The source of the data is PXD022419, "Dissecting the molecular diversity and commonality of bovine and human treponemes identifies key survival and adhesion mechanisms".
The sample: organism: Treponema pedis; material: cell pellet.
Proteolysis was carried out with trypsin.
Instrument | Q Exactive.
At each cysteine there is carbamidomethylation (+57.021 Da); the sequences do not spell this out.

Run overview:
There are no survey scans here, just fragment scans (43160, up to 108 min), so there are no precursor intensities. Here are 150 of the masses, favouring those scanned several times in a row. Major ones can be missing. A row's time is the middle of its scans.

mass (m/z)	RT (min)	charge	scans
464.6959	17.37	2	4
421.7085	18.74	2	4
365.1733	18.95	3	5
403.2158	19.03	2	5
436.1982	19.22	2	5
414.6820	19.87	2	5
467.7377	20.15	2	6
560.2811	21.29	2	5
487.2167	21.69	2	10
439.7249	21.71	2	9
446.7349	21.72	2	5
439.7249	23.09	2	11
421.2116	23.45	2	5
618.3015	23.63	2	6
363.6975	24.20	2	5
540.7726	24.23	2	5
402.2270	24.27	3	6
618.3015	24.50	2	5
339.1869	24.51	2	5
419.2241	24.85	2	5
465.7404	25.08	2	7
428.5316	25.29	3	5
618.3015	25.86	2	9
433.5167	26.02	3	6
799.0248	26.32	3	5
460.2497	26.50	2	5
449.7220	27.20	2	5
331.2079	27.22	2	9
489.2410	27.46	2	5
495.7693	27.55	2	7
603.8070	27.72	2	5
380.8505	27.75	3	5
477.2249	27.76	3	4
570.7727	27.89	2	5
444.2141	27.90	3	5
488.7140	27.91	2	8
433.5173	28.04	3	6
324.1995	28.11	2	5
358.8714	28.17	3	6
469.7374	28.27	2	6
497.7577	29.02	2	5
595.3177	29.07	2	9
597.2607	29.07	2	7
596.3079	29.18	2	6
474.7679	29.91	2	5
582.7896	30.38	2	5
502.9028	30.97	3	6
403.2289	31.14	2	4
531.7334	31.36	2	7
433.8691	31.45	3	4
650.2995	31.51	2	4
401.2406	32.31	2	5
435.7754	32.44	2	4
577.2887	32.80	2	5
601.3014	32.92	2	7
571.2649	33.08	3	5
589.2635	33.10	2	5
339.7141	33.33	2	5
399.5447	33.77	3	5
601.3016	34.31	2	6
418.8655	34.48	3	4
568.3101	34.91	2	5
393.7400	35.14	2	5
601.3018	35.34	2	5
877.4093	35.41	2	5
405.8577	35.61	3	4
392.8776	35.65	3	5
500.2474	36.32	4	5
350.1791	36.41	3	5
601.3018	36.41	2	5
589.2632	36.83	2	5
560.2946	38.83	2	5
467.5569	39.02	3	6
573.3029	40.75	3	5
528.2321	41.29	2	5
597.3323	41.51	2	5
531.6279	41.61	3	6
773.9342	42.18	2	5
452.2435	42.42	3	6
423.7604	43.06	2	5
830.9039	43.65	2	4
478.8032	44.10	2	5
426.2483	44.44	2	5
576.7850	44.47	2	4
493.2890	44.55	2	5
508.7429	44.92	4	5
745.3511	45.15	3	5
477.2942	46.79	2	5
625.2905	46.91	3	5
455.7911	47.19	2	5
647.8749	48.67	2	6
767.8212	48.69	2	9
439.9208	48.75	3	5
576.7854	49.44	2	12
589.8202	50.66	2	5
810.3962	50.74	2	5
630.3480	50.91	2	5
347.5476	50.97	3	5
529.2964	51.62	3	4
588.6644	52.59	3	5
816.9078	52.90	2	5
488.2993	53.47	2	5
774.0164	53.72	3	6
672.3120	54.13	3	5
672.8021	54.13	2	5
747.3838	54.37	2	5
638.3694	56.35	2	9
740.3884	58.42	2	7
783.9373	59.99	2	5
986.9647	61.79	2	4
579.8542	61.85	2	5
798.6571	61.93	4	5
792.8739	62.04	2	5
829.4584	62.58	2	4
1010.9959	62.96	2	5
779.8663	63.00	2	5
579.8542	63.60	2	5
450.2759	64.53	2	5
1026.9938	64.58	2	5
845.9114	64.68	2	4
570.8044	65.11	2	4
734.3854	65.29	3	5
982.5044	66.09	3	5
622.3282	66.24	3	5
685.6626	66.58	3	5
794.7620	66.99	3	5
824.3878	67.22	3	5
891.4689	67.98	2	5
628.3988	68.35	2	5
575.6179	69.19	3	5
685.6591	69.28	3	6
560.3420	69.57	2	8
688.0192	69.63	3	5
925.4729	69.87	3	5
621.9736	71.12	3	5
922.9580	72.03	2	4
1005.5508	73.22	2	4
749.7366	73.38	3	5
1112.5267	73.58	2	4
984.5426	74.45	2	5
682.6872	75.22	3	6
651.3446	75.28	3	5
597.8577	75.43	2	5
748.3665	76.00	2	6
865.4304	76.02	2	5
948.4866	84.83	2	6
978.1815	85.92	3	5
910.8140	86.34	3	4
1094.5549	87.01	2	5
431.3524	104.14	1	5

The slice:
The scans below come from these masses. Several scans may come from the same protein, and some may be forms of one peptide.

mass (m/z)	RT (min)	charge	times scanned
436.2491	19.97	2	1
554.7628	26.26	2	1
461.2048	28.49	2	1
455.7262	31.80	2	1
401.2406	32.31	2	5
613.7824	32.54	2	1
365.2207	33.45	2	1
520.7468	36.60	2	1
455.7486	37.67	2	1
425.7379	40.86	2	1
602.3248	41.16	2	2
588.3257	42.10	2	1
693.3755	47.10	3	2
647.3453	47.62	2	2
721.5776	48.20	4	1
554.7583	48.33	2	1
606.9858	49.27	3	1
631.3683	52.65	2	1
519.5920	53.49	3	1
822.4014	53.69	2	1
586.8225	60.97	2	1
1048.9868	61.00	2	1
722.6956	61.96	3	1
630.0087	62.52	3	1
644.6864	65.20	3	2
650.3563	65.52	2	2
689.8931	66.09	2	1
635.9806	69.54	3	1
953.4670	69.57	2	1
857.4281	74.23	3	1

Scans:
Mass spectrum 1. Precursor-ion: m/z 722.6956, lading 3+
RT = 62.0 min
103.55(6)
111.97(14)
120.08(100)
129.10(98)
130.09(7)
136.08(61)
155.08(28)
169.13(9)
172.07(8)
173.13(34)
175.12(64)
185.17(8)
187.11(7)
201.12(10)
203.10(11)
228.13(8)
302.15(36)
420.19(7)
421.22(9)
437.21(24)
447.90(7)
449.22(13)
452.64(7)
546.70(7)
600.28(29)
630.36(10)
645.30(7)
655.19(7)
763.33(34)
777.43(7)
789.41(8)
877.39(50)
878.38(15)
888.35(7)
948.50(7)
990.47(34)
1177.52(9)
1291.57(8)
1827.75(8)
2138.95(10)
Proposed peptide: SLKPGFFVNGELNYYFDR
Probability correct: 0.99
Other contenders: none in contention
From: Uncharacterized protein (TPE_2137, S6A4P2, Treponema pedis)
Identified fragments:
120.08 F immonium
136.08 Y immonium
155.08 int PG
172.07 int NG
173.13 a_2
175.12 y_1
201.12 b_2
228.13 int LN
302.15 int PGF
420.19 y_3-NH3
437.21 y_3
449.22 int PGFF
600.28 y_4
630.36 b_6
763.33 y_5
777.43 b_7
877.39 y_6
990.47 y_7

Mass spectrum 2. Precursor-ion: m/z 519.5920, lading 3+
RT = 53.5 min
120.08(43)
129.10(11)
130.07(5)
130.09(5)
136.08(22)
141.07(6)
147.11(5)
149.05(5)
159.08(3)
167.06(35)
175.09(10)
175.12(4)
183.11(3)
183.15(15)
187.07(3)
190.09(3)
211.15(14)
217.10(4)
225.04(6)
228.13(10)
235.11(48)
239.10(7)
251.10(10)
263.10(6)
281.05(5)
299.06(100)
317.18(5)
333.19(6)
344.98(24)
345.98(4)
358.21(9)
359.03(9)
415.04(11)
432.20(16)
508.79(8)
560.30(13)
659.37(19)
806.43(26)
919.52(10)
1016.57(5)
Proposed peptide: DFDYPLFVKPCR
Probability correct: 0.99
Other contenders: none in contention
From: D-alanine--D-alanine ligase (ddl, S5ZV66, Treponema pedis)
Identified fragments:
120.08 F immonium
136.08 Y immonium
175.12 y_1
235.11 a_2
263.10 b_2
358.21 int PLF
432.20 y_3
508.79 y_8²⁺
560.30 y_4
659.37 y_5
806.43 y_6
919.52 y_7
1016.57 y_8

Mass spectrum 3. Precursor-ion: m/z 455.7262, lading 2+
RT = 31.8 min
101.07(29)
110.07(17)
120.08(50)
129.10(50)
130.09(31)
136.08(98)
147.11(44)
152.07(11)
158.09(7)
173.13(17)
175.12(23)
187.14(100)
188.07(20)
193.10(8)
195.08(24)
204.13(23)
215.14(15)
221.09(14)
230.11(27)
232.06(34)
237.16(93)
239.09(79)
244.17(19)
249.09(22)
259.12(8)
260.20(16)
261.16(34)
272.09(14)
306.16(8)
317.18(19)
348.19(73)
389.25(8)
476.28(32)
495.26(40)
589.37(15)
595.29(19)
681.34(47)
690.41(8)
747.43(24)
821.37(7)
Proposed peptide: TQWFSGGK
Probability correct: 0.99
Other contenders: none in contention
From: Uncharacterized protein (TPE_2137, S6A4P2, Treponema pedis)
Identified fragments:
101.07 Q immonium
120.08 F immonium
129.10 y_1-H2O
130.09 y_1-NH3
147.11 y_1
204.13 y_2
230.11 b_2
261.16 y_3
348.19 y_4
495.26 y_5
681.34 y_6

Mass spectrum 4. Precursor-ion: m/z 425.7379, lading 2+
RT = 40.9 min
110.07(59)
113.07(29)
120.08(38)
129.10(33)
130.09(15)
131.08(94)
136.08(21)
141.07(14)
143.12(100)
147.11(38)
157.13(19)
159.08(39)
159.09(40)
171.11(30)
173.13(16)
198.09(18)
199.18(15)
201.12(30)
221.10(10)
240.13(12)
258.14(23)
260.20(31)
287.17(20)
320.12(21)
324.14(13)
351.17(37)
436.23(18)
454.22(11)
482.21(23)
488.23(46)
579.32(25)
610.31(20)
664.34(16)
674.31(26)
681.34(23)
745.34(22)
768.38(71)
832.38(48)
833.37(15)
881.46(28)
Proposed peptide: TGIGFDIK
Probability correct: 0.99
Other contenders: none in contention
From: Uncharacterized protein (TPE_2137, S6A4P2, Treponema pedis)
Identified fragments:
120.08 F immonium
129.10 y_1-H2O
130.09 y_1-NH3
131.08 a_2
141.07 b_2-H2O
147.11 y_1
159.08 b_2
260.20 y_2
320.12 int GFD
579.32 y_5
Looks chimeric with: ASGILSAWHM[Oxidation]GK [z=3] - y_3 351.17, y_4 488.23, y_5 674.31, y_6 745.34, y_7 832.38

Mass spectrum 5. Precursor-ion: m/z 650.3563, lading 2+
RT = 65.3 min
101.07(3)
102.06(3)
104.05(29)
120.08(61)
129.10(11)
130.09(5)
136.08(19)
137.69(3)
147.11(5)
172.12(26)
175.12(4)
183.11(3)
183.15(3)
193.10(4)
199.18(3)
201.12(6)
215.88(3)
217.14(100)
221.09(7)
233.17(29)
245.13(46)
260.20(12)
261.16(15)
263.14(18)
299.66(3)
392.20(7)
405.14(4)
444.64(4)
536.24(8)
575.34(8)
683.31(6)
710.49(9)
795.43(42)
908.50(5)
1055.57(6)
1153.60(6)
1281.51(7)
Proposed peptide: MLFIGYSDLLK
Probability correct: 0.99
Other contenders: none in contention
From: Uncharacterized protein (TPE_2137, S6A4P2, Treponema pedis)
Identified fragments:
104.05 M immonium
120.08 F immonium
129.10 y_1-H2O
130.09 y_1-NH3
136.08 Y immonium
147.11 y_1
193.10 int GY-CO
217.14 a_2
221.09 int GY
233.17 int LF-CO
245.13 b_2
260.20 y_2
261.16 int LF
392.20 b_3
575.34 y_5
795.43 y_7
908.50 y_8
1055.57 y_9
1153.60 b_10

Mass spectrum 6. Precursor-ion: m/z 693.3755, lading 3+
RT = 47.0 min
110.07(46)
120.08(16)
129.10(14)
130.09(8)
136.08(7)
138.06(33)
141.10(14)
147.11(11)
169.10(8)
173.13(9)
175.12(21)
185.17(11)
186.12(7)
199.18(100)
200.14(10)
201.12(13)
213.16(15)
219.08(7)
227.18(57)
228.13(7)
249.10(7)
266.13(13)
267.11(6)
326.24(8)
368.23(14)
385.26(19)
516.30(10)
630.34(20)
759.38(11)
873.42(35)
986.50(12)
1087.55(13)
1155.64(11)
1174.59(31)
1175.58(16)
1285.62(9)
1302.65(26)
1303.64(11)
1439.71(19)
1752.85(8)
Proposed peptide: IIVLAEHQSTINENMPLR
Probability correct: 0.99
Other contenders: none in contention
From: Transposase (putative) YhgA-like domain-containing protein (HMPREF9195_00095, A0AA87NSU3, Treponema medium)
Identified fragments:
110.07 H immonium
175.12 y_1
185.17 int IV-CO
199.18 a_2
200.14 int IN-CO
213.16 int IV
227.18 b_2
228.13 int IN
249.10 int EH-H2O
266.13 int HQ
267.11 int EH
326.24 b_3
368.23 y_3-NH3
385.26 y_3
516.30 y_4
630.34 y_5
759.38 y_6
873.42 y_7
986.50 y_8
1087.55 y_9
1174.59 y_10
1285.62 y_11-NH3
1302.65 y_11
1439.71 y_12
1752.85 y_15

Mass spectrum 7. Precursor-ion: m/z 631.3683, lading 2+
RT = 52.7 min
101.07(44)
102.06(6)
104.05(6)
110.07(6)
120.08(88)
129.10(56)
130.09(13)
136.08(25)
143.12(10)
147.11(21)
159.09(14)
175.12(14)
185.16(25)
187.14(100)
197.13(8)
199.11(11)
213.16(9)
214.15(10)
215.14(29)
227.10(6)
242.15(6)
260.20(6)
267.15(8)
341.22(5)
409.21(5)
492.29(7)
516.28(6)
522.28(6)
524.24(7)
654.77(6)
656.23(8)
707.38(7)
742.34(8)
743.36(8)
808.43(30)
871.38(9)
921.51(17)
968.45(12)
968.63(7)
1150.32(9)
Proposed peptide: VLQLTNTFGLR
Probability correct: 0.95
Other contenders: none in contention
From: ABC transporter ATP-binding protein (TPE_1162, S5ZM43, Treponema pedis)
Identified fragments:
101.07 Q immonium
120.08 F immonium
175.12 y_1
185.16 a_2
213.16 b_2
341.22 b_3
492.29 y_4
516.28 y_9-H2O²⁺
707.38 y_6
808.43 y_7
921.51 y_8

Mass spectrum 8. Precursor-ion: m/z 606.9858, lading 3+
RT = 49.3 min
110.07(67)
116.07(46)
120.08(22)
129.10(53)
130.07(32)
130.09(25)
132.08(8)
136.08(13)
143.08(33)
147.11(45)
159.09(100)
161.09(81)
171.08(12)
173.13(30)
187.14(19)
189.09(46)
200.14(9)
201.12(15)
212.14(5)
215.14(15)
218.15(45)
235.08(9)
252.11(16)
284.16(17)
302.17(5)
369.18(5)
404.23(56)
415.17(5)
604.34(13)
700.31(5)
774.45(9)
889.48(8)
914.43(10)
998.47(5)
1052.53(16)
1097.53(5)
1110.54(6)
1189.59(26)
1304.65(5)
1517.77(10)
Proposed peptide: TSLTLNHYDGITVWAK
Probability correct: 0.99
Other contenders: none in contention
From: Uncharacterized protein (TPE_2137, S6A4P2, Treponema pedis)
Identified fragments:
110.07 H immonium
129.10 y_1-H2O
130.09 y_1-NH3
136.08 Y immonium
147.11 y_1
159.09 W immonium
161.09 a_2
171.08 b_2-H2O
187.14 int LT-CO
189.09 b_2
200.14 y_2-H2O
201.12 y_2-NH3
215.14 int LT
218.15 y_2
252.11 int NH
284.16 b_3-H2O
302.17 b_3
404.23 y_3
415.17 int NHY
604.34 y_5
774.45 y_7
889.48 y_8
1052.53 y_9
1189.59 y_10
1517.77 y_13

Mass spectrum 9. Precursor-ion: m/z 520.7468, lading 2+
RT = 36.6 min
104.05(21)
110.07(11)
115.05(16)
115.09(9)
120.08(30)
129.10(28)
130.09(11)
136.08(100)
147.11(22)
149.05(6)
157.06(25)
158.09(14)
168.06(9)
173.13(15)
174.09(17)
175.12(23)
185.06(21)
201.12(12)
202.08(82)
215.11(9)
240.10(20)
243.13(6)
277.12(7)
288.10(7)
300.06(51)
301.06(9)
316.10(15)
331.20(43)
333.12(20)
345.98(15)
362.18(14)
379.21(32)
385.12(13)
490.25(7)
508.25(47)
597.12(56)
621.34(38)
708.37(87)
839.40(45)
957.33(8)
Proposed peptide: SNMSIEFGR
Probability correct: 0.99
Other contenders: none in contention
From: Uncharacterized protein (TPE_2137, S6A4P2, Treponema pedis)
Identified fragments:
104.05 M immonium
120.08 F immonium
158.09 y_1-NH3
173.13 int SI-CO
174.09 a_2
175.12 y_1
185.06 b_2-NH3
201.12 int SI
202.08 b_2
215.11 y_2-NH3
243.13 int IE
277.12 int EF
316.10 b_3-NH3
333.12 b_3
362.18 y_3-NH3
379.21 y_3
490.25 y_4-H2O
508.25 y_4
621.34 y_5
708.37 y_6
839.40 y_7

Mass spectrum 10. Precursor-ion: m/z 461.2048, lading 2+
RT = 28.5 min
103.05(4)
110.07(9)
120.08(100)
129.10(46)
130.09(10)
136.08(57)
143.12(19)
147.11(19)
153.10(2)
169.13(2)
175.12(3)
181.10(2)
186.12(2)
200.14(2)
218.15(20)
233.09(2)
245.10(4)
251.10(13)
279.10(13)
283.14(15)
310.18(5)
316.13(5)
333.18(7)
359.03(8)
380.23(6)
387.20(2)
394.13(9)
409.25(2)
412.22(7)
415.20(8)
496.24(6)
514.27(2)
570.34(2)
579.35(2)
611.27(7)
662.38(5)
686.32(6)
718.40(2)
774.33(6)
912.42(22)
Proposed peptide: FYDYDAK
Probability correct: 0.99
Other contenders: none in contention
From: D-alanine--D-alanine ligase (ddl, S5ZV66, Treponema pedis)
Identified fragments:
120.08 F immonium
129.10 y_1-H2O
130.09 y_1-NH3
136.08 Y immonium
147.11 y_1
200.14 y_2-H2O
218.15 y_2
251.10 int YD-CO
279.10 int YD
283.14 a_2
333.18 y_3
394.13 int DYD
496.24 y_4
611.27 y_5
774.33 y_6
Looks chimeric with: VPM[Oxidation]AVVYK [z=2] - y_2 310.18, y_3 409.25, b_4 415.20, b_5 514.27, y_5 579.35

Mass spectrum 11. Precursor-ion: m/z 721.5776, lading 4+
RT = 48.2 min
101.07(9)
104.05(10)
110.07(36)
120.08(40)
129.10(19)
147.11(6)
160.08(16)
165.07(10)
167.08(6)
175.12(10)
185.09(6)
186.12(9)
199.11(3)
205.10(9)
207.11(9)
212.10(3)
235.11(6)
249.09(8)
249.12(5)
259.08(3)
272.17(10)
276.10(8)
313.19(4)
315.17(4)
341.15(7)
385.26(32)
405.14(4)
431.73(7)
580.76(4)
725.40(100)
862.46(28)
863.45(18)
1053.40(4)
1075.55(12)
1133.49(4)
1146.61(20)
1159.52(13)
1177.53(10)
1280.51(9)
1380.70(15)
Proposed peptide: unassigned

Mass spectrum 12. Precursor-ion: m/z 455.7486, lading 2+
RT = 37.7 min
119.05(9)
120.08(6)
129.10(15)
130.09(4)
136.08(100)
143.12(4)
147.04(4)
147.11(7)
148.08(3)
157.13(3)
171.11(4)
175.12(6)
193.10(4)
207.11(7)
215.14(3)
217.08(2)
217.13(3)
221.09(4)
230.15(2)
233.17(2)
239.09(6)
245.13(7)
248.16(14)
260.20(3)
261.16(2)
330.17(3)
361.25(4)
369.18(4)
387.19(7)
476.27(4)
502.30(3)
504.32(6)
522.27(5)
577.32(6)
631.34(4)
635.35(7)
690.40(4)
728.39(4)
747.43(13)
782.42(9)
Proposed peptide: YGLTDITK
Probability correct: 0.99
Other contenders: none in contention
From: Uncharacterized protein (TPE_2137, S6A4P2, Treponema pedis)
Identified fragments:
129.10 y_1-H2O
130.09 y_1-NH3
136.08 Y immonium
143.12 int GL-CO
147.11 y_1
171.11 int GL
193.10 a_2
215.14 int LT
217.08 int TD
221.09 b_2
230.15 y_2-H2O
248.16 y_2
330.17 int LTD
361.25 y_3
387.19 int GLTD
476.27 y_4
577.32 y_5
690.40 y_6
747.43 y_7

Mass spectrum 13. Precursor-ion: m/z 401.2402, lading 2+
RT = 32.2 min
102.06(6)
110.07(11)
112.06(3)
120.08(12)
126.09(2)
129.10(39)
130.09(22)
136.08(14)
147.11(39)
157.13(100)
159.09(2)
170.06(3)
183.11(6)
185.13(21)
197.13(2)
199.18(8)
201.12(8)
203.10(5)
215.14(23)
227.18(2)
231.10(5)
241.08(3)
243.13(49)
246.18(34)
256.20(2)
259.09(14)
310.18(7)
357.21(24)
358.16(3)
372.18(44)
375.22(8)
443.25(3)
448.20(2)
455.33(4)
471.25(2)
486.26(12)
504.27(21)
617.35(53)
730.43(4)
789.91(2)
Proposed peptide: AILEEVK
Probability correct: 0.99
Other contenders: none in contention
From: Methyl-accepting chemotaxis protein (HNP76_000882, A0A7W8G7Y1, Treponema ruminis)
Identified fragments:
102.06 E immonium
129.10 y_1-H2O
130.09 y_1-NH3
147.11 y_1
157.13 a_2
185.13 b_2
199.18 int IL-CO
215.14 int LE-CO
227.18 int IL
231.10 int EE-CO
241.08 int EE-H2O
243.13 int LE
246.18 y_2
259.09 int EE
357.21 y_3-H2O
358.16 int EEV
372.18 int LEE
375.22 y_3
471.25 int LEEV
486.26 y_4-H2O
504.27 y_4
617.35 y_5

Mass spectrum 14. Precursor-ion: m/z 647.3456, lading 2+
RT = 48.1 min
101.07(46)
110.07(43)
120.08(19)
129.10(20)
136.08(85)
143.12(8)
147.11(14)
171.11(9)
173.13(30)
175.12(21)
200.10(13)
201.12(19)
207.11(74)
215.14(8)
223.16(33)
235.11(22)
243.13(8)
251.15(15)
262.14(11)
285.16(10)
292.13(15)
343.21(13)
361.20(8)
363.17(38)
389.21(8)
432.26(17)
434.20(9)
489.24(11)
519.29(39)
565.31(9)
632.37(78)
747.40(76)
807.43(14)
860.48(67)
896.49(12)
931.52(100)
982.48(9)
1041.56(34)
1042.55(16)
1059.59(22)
Proposed peptide: AYQALDLSGLSR
Probability correct: 0.99
Other contenders: none in contention
From: D-alanine--D-alanine ligase (ddl, S5ZV66, Treponema pedis)
Identified fragments:
136.08 Y immonium
143.12 int GL-CO
171.11 int GL
173.13 int LS-CO
175.12 y_1
200.10 int QA
201.12 int LS
207.11 a_2
235.11 b_2
292.13 int YQ
363.17 b_3
432.26 y_4
434.20 b_4
519.29 y_5
632.37 y_6
747.40 y_7
860.48 y_8
931.52 y_9
1041.56 y_10-H2O
1042.55 y_10-NH3
1059.59 y_10

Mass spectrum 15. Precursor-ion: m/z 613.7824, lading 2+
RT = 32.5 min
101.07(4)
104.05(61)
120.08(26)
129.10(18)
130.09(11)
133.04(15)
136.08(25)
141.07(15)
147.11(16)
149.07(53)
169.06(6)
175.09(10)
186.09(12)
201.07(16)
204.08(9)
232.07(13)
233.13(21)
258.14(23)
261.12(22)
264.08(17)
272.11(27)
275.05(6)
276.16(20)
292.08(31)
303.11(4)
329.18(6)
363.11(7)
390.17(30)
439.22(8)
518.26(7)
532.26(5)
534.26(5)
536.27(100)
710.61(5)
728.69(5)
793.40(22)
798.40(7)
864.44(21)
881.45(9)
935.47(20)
Proposed peptide: MCAASGLPYEK
Probability correct: 0.99
Other contenders: none in contention
From: D-alanine--D-alanine ligase (ddl, S5ZV66, Treponema pedis)
Identified fragments:
104.05 M immonium
129.10 y_1-H2O
130.09 y_1-NH3
133.04 C(cam) immonium
136.08 Y immonium
147.11 y_1
204.08 int CA-CO
232.07 int CA
233.13 int PY-CO
258.14 y_2-H2O
261.12 int PY
264.08 a_2
276.16 y_2
292.08 b_2
303.11 int CAA
329.18 int ASGL
363.11 b_3
390.17 int PYE
439.22 y_3
518.26 y_4-H2O
536.27 y_4
793.40 y_7
864.44 y_8
935.47 y_9

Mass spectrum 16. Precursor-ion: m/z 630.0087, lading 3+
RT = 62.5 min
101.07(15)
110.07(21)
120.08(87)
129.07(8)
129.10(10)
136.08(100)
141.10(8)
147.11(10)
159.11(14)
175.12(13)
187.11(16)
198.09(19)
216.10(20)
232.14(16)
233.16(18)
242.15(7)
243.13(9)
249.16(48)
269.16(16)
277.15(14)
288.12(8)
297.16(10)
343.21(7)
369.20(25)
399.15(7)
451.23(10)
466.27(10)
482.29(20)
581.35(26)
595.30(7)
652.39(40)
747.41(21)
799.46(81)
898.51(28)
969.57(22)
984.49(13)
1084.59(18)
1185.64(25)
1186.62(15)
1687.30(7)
Proposed peptide: AGSVFLQTDAVFAVLHGR
Probability correct: 0.99
Other contenders: none in contention
From: D-alanine--D-alanine ligase (ddl, S5ZV66, Treponema pedis)
Identified fragments:
101.07 a_2
110.07 H immonium
120.08 F immonium
129.07 b_2
159.11 int SV-CO
175.12 y_1
187.11 int SV
198.09 b_3-H2O
216.10 b_3
232.14 y_2
242.15 int LQ
288.12 int TDA
297.16 b_4-H2O
369.20 y_3
482.29 y_4
581.35 y_5
652.39 y_6
799.46 y_7
898.51 y_8
969.57 y_9
1084.59 y_10
1185.64 y_11

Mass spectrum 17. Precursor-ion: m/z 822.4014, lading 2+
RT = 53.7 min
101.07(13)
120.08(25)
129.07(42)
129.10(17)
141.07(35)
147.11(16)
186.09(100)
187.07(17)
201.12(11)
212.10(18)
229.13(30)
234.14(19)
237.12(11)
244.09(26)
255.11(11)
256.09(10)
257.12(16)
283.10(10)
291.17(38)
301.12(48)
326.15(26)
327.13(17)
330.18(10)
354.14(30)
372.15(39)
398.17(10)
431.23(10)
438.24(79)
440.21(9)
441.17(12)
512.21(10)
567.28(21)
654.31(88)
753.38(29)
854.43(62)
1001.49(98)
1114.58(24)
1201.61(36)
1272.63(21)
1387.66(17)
Proposed peptide: AGGADASLFTVSEFGSK
Probability correct: 0.99
Other contenders: none in contention
From: Flavodoxin (TPE_0563, S6A818, Treponema pedis)
Identified fragments:
101.07 a_2
120.08 F immonium
129.07 b_2
129.10 y_1-H2O
147.11 y_1
186.09 b_3
187.07 int AD
201.12 int SL
229.13 a_4
234.14 y_2
244.09 int GAD
257.12 b_4
291.17 y_3
301.12 int GGAD
354.14 b_5-H2O
372.15 b_5
438.24 y_4
512.21 b_7-H2O
567.28 y_5
654.31 y_6
753.38 y_7
854.43 y_8
1001.49 y_9
1114.58 y_10
1201.61 y_11

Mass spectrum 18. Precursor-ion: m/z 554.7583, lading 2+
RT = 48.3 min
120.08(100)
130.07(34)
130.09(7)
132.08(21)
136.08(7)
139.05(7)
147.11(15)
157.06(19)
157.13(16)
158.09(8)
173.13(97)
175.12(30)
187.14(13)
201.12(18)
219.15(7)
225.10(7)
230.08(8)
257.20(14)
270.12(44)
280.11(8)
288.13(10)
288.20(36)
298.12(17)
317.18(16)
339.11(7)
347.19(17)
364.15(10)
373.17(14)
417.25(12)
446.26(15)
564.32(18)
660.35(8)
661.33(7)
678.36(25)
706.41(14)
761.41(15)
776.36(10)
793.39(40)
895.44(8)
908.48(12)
Proposed peptide: EWDNFEIR
Probability correct: 0.99
Other contenders: none in contention
From: D-alanine--D-alanine ligase (ddl, S5ZV66, Treponema pedis)
Identified fragments:
120.08 F immonium
158.09 y_1-NH3
175.12 y_1
230.08 int DN
288.13 a_2
288.20 y_2
298.12 b_2-H2O
417.25 y_3
564.32 y_4
661.33 y_5-NH3
678.36 y_5
776.36 y_6-NH3
793.39 y_6
Looks chimeric with: SLFTDVVAEK [z=2] - y_1 147.11, b_2 201.12, y_3 347.19, y_4 446.26, y_6 660.35, y_7 761.41, y_8 908.48

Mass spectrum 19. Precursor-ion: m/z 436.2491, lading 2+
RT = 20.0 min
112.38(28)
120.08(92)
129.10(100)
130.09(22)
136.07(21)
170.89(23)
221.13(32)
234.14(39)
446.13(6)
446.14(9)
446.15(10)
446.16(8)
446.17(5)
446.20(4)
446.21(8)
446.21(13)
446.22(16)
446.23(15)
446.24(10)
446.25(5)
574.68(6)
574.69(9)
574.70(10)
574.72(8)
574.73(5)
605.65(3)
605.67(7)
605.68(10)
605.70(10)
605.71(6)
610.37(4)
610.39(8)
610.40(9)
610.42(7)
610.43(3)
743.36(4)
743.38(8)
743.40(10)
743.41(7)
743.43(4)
Proposed peptide: KPSLPDSK
Probability correct: 0.90
Other contenders: none in contention
From: Uncharacterized protein (TPE_2137, S6A4P2, Treponema pedis)
Identified fragments:
129.10 y_1-H2O
130.09 y_1-NH3
234.14 y_2
446.22 y_4
743.40 y_7

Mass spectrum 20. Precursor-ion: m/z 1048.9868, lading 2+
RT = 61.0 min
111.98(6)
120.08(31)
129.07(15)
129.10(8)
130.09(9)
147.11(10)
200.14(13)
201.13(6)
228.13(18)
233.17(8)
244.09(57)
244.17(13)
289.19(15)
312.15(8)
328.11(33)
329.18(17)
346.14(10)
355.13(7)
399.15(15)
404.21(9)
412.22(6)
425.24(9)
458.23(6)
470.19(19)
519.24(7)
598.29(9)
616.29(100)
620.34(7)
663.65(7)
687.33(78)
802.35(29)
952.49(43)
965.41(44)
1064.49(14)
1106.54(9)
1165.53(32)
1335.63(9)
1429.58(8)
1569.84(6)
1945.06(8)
Proposed peptide: GADLFEEGLTVYDAPDDAAK
Probability correct: 0.99
Other contenders: none in contention
From: Flavodoxin (TPE_0563, S6A818, Treponema pedis)
Identified fragments:
120.08 F immonium
129.07 b_2
129.10 y_1-H2O
130.09 y_1-NH3
147.11 y_1
200.14 y_2-H2O
201.13 y_2-NH3
244.09 b_3
289.19 y_3
328.11 int PDD
399.15 int DAPD
404.21 y_4
470.19 int PDDAA
519.24 y_5
598.29 y_6-H2O
616.29 y_6
687.33 y_7
802.35 y_8
1064.49 y_10
1165.53 y_11
1335.63 y_13

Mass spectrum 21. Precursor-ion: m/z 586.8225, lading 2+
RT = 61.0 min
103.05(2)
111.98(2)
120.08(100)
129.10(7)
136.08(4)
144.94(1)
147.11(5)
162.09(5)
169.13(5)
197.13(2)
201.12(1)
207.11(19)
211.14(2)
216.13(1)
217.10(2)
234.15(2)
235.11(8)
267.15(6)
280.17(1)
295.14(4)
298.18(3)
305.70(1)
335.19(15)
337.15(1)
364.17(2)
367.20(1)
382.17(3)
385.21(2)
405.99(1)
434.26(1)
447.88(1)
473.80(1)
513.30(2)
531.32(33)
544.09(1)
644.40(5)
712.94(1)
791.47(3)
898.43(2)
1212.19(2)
Proposed peptide: FSFFLPVTSK
Probability correct: 0.99
Other contenders: none in contention
From: Uncharacterized protein (TPE_2137, S6A4P2, Treponema pedis)
Identified fragments:
120.08 F immonium
129.10 y_1-H2O
147.11 y_1
169.13 int PV-CO
197.13 int PV
201.12 int VT
207.11 a_2
211.14 int LP
216.13 y_2-H2O
217.10 b_2-H2O
234.15 y_2
235.11 b_2
267.15 int FF-CO
280.17 int PVT-H2O
295.14 int FF
298.18 int PVT
335.19 y_3
364.17 b_3-H2O
382.17 b_3
385.21 int PVTS
434.26 y_4
513.30 y_5-H2O
531.32 y_5
644.40 y_6
791.47 y_7

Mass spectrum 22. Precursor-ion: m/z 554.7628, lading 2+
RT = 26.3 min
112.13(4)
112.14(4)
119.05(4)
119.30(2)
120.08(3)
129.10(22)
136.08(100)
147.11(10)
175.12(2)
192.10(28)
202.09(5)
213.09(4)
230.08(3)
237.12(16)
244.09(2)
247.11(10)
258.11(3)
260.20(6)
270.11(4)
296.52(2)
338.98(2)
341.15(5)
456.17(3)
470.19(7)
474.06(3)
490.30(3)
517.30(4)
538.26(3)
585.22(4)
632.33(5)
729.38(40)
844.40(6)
Proposed peptide: YTDPDGAELK
Probability correct: 0.99
Other contenders: none in contention
From: D-alanine--D-alanine ligase (ddl, S5ZV66, Treponema pedis)
Identified fragments:
129.10 y_1-H2O
136.08 Y immonium
147.11 y_1
213.09 int DP
237.12 a_2
244.09 int DGA
247.11 b_2-H2O
258.11 int GAE
260.20 y_2
270.11 int PDG
341.15 int PDGA
470.19 int PDGAE
517.30 y_5
632.33 y_6
729.38 y_7
844.40 y_8

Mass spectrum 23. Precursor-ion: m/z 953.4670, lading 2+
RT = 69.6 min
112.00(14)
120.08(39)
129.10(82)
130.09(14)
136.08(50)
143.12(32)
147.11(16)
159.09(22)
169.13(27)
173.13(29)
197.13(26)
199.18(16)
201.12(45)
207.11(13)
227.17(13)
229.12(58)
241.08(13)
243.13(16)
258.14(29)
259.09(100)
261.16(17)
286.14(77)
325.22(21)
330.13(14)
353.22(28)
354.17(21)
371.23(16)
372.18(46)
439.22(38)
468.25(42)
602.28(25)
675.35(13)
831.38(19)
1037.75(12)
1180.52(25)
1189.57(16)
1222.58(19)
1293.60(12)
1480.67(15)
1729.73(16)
Proposed peptide: EELIAQAEEAFLWDNK
Probability correct: 0.90
Other contenders: none in contention
From: D-alanine--D-alanine ligase (ddl, S5ZV66, Treponema pedis)
Identified fragments:
120.08 F immonium
129.10 y_1-H2O
130.09 y_1-NH3
147.11 y_1
159.09 W immonium
241.08 b_2-H2O
259.09 b_2
261.16 y_2
330.13 int AEE
354.17 b_3-H2O
372.18 b_3
675.35 y_5
1222.58 y_10
Looks chimeric with: LDGITVIEPVKSEWIDSFSAAYYEK [z=3] - b_2 229.12, b_3 286.14, y_3 439.22, y_4 602.28, y_10 1180.52, y_11 1293.60

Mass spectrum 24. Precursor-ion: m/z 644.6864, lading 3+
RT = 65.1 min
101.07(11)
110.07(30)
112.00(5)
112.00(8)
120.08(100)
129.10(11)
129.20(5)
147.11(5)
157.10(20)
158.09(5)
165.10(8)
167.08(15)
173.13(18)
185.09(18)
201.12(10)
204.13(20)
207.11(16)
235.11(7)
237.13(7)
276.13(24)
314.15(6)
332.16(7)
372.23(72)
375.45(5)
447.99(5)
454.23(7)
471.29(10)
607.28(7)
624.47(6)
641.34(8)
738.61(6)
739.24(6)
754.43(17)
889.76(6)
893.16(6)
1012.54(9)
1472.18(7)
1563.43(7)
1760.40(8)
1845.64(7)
Proposed peptide: LSPSFFQISGLFHVPAGK
Probability correct: 0.90
Other contenders: none in contention
From: Uncharacterized protein (TPE_2137, S6A4P2, Treponema pedis)
Identified fragments:
101.07 Q immonium
110.07 H immonium
120.08 F immonium
129.10 y_1-H2O
147.11 y_1
157.10 int SP-CO
167.08 int SP-H2O
173.13 a_2
185.09 int SP
201.12 b_2
204.13 y_2
207.11 int SF-CO
235.11 int SF
237.13 int HV
276.13 int FQ
372.23 y_4
471.29 y_5

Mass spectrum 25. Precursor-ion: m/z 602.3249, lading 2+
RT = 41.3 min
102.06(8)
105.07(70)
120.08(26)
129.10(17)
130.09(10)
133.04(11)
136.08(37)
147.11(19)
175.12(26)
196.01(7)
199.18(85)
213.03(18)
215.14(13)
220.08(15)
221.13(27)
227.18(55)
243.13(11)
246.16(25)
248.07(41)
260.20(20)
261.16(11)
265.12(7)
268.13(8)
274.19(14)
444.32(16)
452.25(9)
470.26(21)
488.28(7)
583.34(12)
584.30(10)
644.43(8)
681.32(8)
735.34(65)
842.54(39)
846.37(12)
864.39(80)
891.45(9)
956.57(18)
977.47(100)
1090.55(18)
Proposed peptide: ILIESCIEAR
Probability correct: 0.99
Other contenders: none in contention
From: D-alanine--D-alanine ligase (ddl, S5ZV66, Treponema pedis)
Identified fragments:
102.06 E immonium
133.04 C(cam) immonium
175.12 y_1
199.18 a_2
215.14 int IE-CO
220.08 int SC-CO
227.18 b_2
243.13 int IE
246.16 y_2
248.07 int SC
488.28 y_4
735.34 y_6
846.37 y_7-H2O
864.39 y_7
977.47 y_8
1090.55 y_9

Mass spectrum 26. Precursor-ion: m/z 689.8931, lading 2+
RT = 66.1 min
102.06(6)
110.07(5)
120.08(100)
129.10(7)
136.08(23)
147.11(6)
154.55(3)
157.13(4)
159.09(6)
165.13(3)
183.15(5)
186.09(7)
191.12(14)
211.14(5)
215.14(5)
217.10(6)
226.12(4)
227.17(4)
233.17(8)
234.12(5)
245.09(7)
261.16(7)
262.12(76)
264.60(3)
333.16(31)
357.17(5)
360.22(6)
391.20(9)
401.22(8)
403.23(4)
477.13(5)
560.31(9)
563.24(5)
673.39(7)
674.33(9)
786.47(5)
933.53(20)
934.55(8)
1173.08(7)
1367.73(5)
Proposed peptide: FNAIFLLAENVK
Probability correct: 0.99
Other contenders: none in contention
From: Methyl-accepting chemotaxis protein (TPE_2558, S5ZX44, Treponema pedis)
Identified fragments:
102.06 E immonium
120.08 F immonium
129.10 y_1-H2O
147.11 y_1
186.09 int NA
227.17 int LL
233.17 int IF-CO
234.12 a_2
245.09 b_2-NH3
261.16 int IF
262.12 b_2
333.16 b_3
360.22 y_3
560.31 y_5
673.39 y_6
786.47 y_7
933.53 y_8

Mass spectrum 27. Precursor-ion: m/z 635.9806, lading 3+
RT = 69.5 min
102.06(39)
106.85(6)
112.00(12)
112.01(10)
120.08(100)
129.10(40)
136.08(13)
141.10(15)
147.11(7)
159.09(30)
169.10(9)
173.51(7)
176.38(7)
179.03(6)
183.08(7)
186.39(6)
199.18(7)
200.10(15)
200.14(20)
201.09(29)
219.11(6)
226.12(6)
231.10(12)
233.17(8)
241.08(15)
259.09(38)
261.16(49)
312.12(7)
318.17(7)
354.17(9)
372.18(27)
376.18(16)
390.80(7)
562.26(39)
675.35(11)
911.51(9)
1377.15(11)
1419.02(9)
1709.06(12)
The same neutral mass as scan 23, at another charge and at about the same time. The peaks in common include that scan's b_2, b_3, y_1, y_2 and y_5.
Proposed peptide: EELIAQAEEAFLWDNK
Probability correct: 0.90
Other contenders: none in contention
From: D-alanine--D-alanine ligase (ddl, S5ZV66, Treponema pedis)
Identified fragments:
102.06 a_1
120.08 F immonium
129.10 y_1-H2O
147.11 y_1
159.09 W immonium
183.08 int AE-H2O
200.10 int AQ
201.09 int AE
219.11 int AF
231.10 a_2
241.08 b_2-H2O
259.09 b_2
261.16 y_2
354.17 b_3-H2O
372.18 b_3
376.18 y_3
562.26 y_4
675.35 y_5

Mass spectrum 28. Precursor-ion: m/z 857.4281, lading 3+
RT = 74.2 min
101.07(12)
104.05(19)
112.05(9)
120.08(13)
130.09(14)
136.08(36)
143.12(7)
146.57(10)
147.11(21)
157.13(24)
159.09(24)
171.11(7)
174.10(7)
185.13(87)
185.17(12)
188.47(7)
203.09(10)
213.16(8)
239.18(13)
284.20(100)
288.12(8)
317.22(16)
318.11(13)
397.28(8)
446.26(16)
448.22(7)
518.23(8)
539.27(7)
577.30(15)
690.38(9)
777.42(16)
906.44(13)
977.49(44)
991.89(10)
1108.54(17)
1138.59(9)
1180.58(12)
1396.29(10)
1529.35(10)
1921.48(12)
Proposed peptide: IAVIYWSGTGNTQAMAESIMEGLK
Probability correct: 0.99
Other contenders: none in contention
From: Flavodoxin (TPE_0563, S6A818, Treponema pedis)
Identified fragments:
101.07 Q immonium
104.05 M immonium
130.09 y_1-NH3
136.08 Y immonium
143.12 int AV-CO
147.11 y_1
157.13 a_2
159.09 W immonium
171.11 int AV
185.13 b_2
185.17 int VI-CO
203.09 int AM
213.16 int VI
284.20 b_3
288.12 int AES
317.22 y_3
318.11 int MEG
397.28 b_4
446.26 y_4
577.30 y_5
690.38 y_6
777.42 y_7
977.49 y_9
1108.54 y_10

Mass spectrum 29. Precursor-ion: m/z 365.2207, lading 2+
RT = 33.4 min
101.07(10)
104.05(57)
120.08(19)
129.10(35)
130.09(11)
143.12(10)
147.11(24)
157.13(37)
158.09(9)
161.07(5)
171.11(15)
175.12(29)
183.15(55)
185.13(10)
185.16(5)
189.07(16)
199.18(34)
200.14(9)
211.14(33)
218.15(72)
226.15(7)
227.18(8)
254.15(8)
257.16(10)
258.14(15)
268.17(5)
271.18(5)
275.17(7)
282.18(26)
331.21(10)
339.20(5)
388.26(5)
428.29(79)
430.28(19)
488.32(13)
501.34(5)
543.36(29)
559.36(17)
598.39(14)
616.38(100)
Proposed peptide: MGIPIAK
Probability correct: 0.98
Other contenders: none in contention
From: Transposase (putative) YhgA-like domain-containing protein (HMPREF9195_00095, A0AA87NSU3, Treponema medium)
Identified fragments:
104.05 M immonium
129.10 y_1-H2O
130.09 y_1-NH3
147.11 y_1
161.07 a_2
189.07 b_2
200.14 y_2-H2O
218.15 y_2
268.17 int GIP
282.18 int PIA
428.29 y_4
598.39 y_6

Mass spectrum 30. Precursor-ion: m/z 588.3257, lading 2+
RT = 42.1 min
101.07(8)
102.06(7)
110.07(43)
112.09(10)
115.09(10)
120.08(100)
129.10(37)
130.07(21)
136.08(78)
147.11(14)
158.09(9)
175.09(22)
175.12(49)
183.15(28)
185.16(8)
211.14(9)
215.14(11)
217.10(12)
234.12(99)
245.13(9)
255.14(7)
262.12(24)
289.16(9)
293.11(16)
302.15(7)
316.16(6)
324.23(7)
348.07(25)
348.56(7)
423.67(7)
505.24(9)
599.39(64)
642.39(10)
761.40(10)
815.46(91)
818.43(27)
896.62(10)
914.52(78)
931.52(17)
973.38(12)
Proposed peptide: NFVSEPIITR
Probability correct: 0.70
Other contenders: none in contention
From: Methyl-accepting chemotaxis protein (TPE_2558, S5ZX44, Treponema pedis), if the peptide is right
Identified fragments:
102.06 E immonium
112.09 R-NH3 immonium
120.08 F immonium
158.09 y_1-NH3
175.12 y_1
183.15 int PI-CO
211.14 int PI
215.14 int IT
234.12 a_2
262.12 b_2
324.23 int PII
599.39 y_5
815.46 y_7
914.52 y_8

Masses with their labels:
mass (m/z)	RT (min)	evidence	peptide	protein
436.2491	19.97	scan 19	KPSLPDSK	Uncharacterized protein (S6A4P2)
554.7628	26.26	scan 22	YTDPDGAELK	ddl
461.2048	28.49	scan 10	FYDYDAK	ddl
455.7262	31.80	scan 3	TQWFSGGK	Uncharacterized protein (S6A4P2)
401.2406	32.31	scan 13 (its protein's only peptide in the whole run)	AILEEVK	Methyl-accepting chemotaxis protein (A0A7W8G7Y1) (rests on one peptide)
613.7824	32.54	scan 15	MCAASGLPYEK	ddl
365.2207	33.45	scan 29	MGIPIAK	Transposase (putative) YhgA-like domain-containing protein (A0AA87NSU3)
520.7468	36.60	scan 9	SNMSIEFGR	Uncharacterized protein (S6A4P2)
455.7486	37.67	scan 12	YGLTDITK	Uncharacterized protein (S6A4P2)
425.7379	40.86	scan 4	TGIGFDIK	Uncharacterized protein (S6A4P2)
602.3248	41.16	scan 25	ILIESCIEAR	ddl
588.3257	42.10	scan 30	NFVSEPIITR (uncertain)	Methyl-accepting chemotaxis protein (S5ZX44), if the peptide is right
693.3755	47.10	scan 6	IIVLAEHQSTINENMPLR	Transposase (putative) YhgA-like domain-containing protein (A0AA87NSU3)
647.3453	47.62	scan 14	AYQALDLSGLSR	ddl
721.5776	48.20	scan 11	unlabelled	-
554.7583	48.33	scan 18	EWDNFEIR	ddl
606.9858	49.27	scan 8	TSLTLNHYDGITVWAK	Uncharacterized protein (S6A4P2)
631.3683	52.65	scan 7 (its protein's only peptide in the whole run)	VLQLTNTFGLR	ABC transporter ATP-binding protein (S5ZM43) (rests on one peptide)
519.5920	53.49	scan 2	DFDYPLFVKPCR	ddl
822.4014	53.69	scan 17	AGGADASLFTVSEFGSK	Flavodoxin (S6A818)
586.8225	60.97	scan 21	FSFFLPVTSK	Uncharacterized protein (S6A4P2)
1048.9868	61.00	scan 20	GADLFEEGLTVYDAPDDAAK	Flavodoxin (S6A818)
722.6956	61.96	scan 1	SLKPGFFVNGELNYYFDR	Uncharacterized protein (S6A4P2)
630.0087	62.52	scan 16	AGSVFLQTDAVFAVLHGR	ddl
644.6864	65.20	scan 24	LSPSFFQISGLFHVPAGK	Uncharacterized protein (S6A4P2)
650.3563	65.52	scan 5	MLFIGYSDLLK	Uncharacterized protein (S6A4P2)
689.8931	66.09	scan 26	FNAIFLLAENVK	Methyl-accepting chemotaxis protein (S5ZX44)
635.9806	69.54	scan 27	EELIAQAEEAFLWDNK	ddl
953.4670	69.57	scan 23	EELIAQAEEAFLWDNK	ddl
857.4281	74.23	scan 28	IAVIYWSGTGNTQAMAESIMEGLK	Flavodoxin (S6A818)

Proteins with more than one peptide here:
- Scans 1, 3, 4, 5, 8, 9, 12, 19, 21 and 24: 10 peptides of Uncharacterized protein (TPE_2137, S6A4P2, Treponema pedis). These scans cover residues 29-60, 105-131, 183-200, 253-270, 279-286 and 300-310 of its 389 residues.
- Scans 2, 10, 14, 15, 16, 18, 22, 23, 25 and 27: 9 peptides of D-alanine--D-alanine ligase (ddl, S5ZV66, Treponema pedis). These scans cover residues 90-107, 163-170, 180-191, 205-230, 256-272, 292-303 and 335-345 of its 370 residues.
- Scans 6 and 29: 2 peptides of Transposase (putative) YhgA-like domain-containing protein (HMPREF9195_00095, A0AA87NSU3, Treponema medium). These scans cover residues 70-87 and 275-281 of its 296 residues.
- Scans 17, 20 and 28: 3 peptides of Flavodoxin (TPE_0563, S6A818, Treponema pedis). These scans cover residues 4-44 and 110-129 of its 141 residues.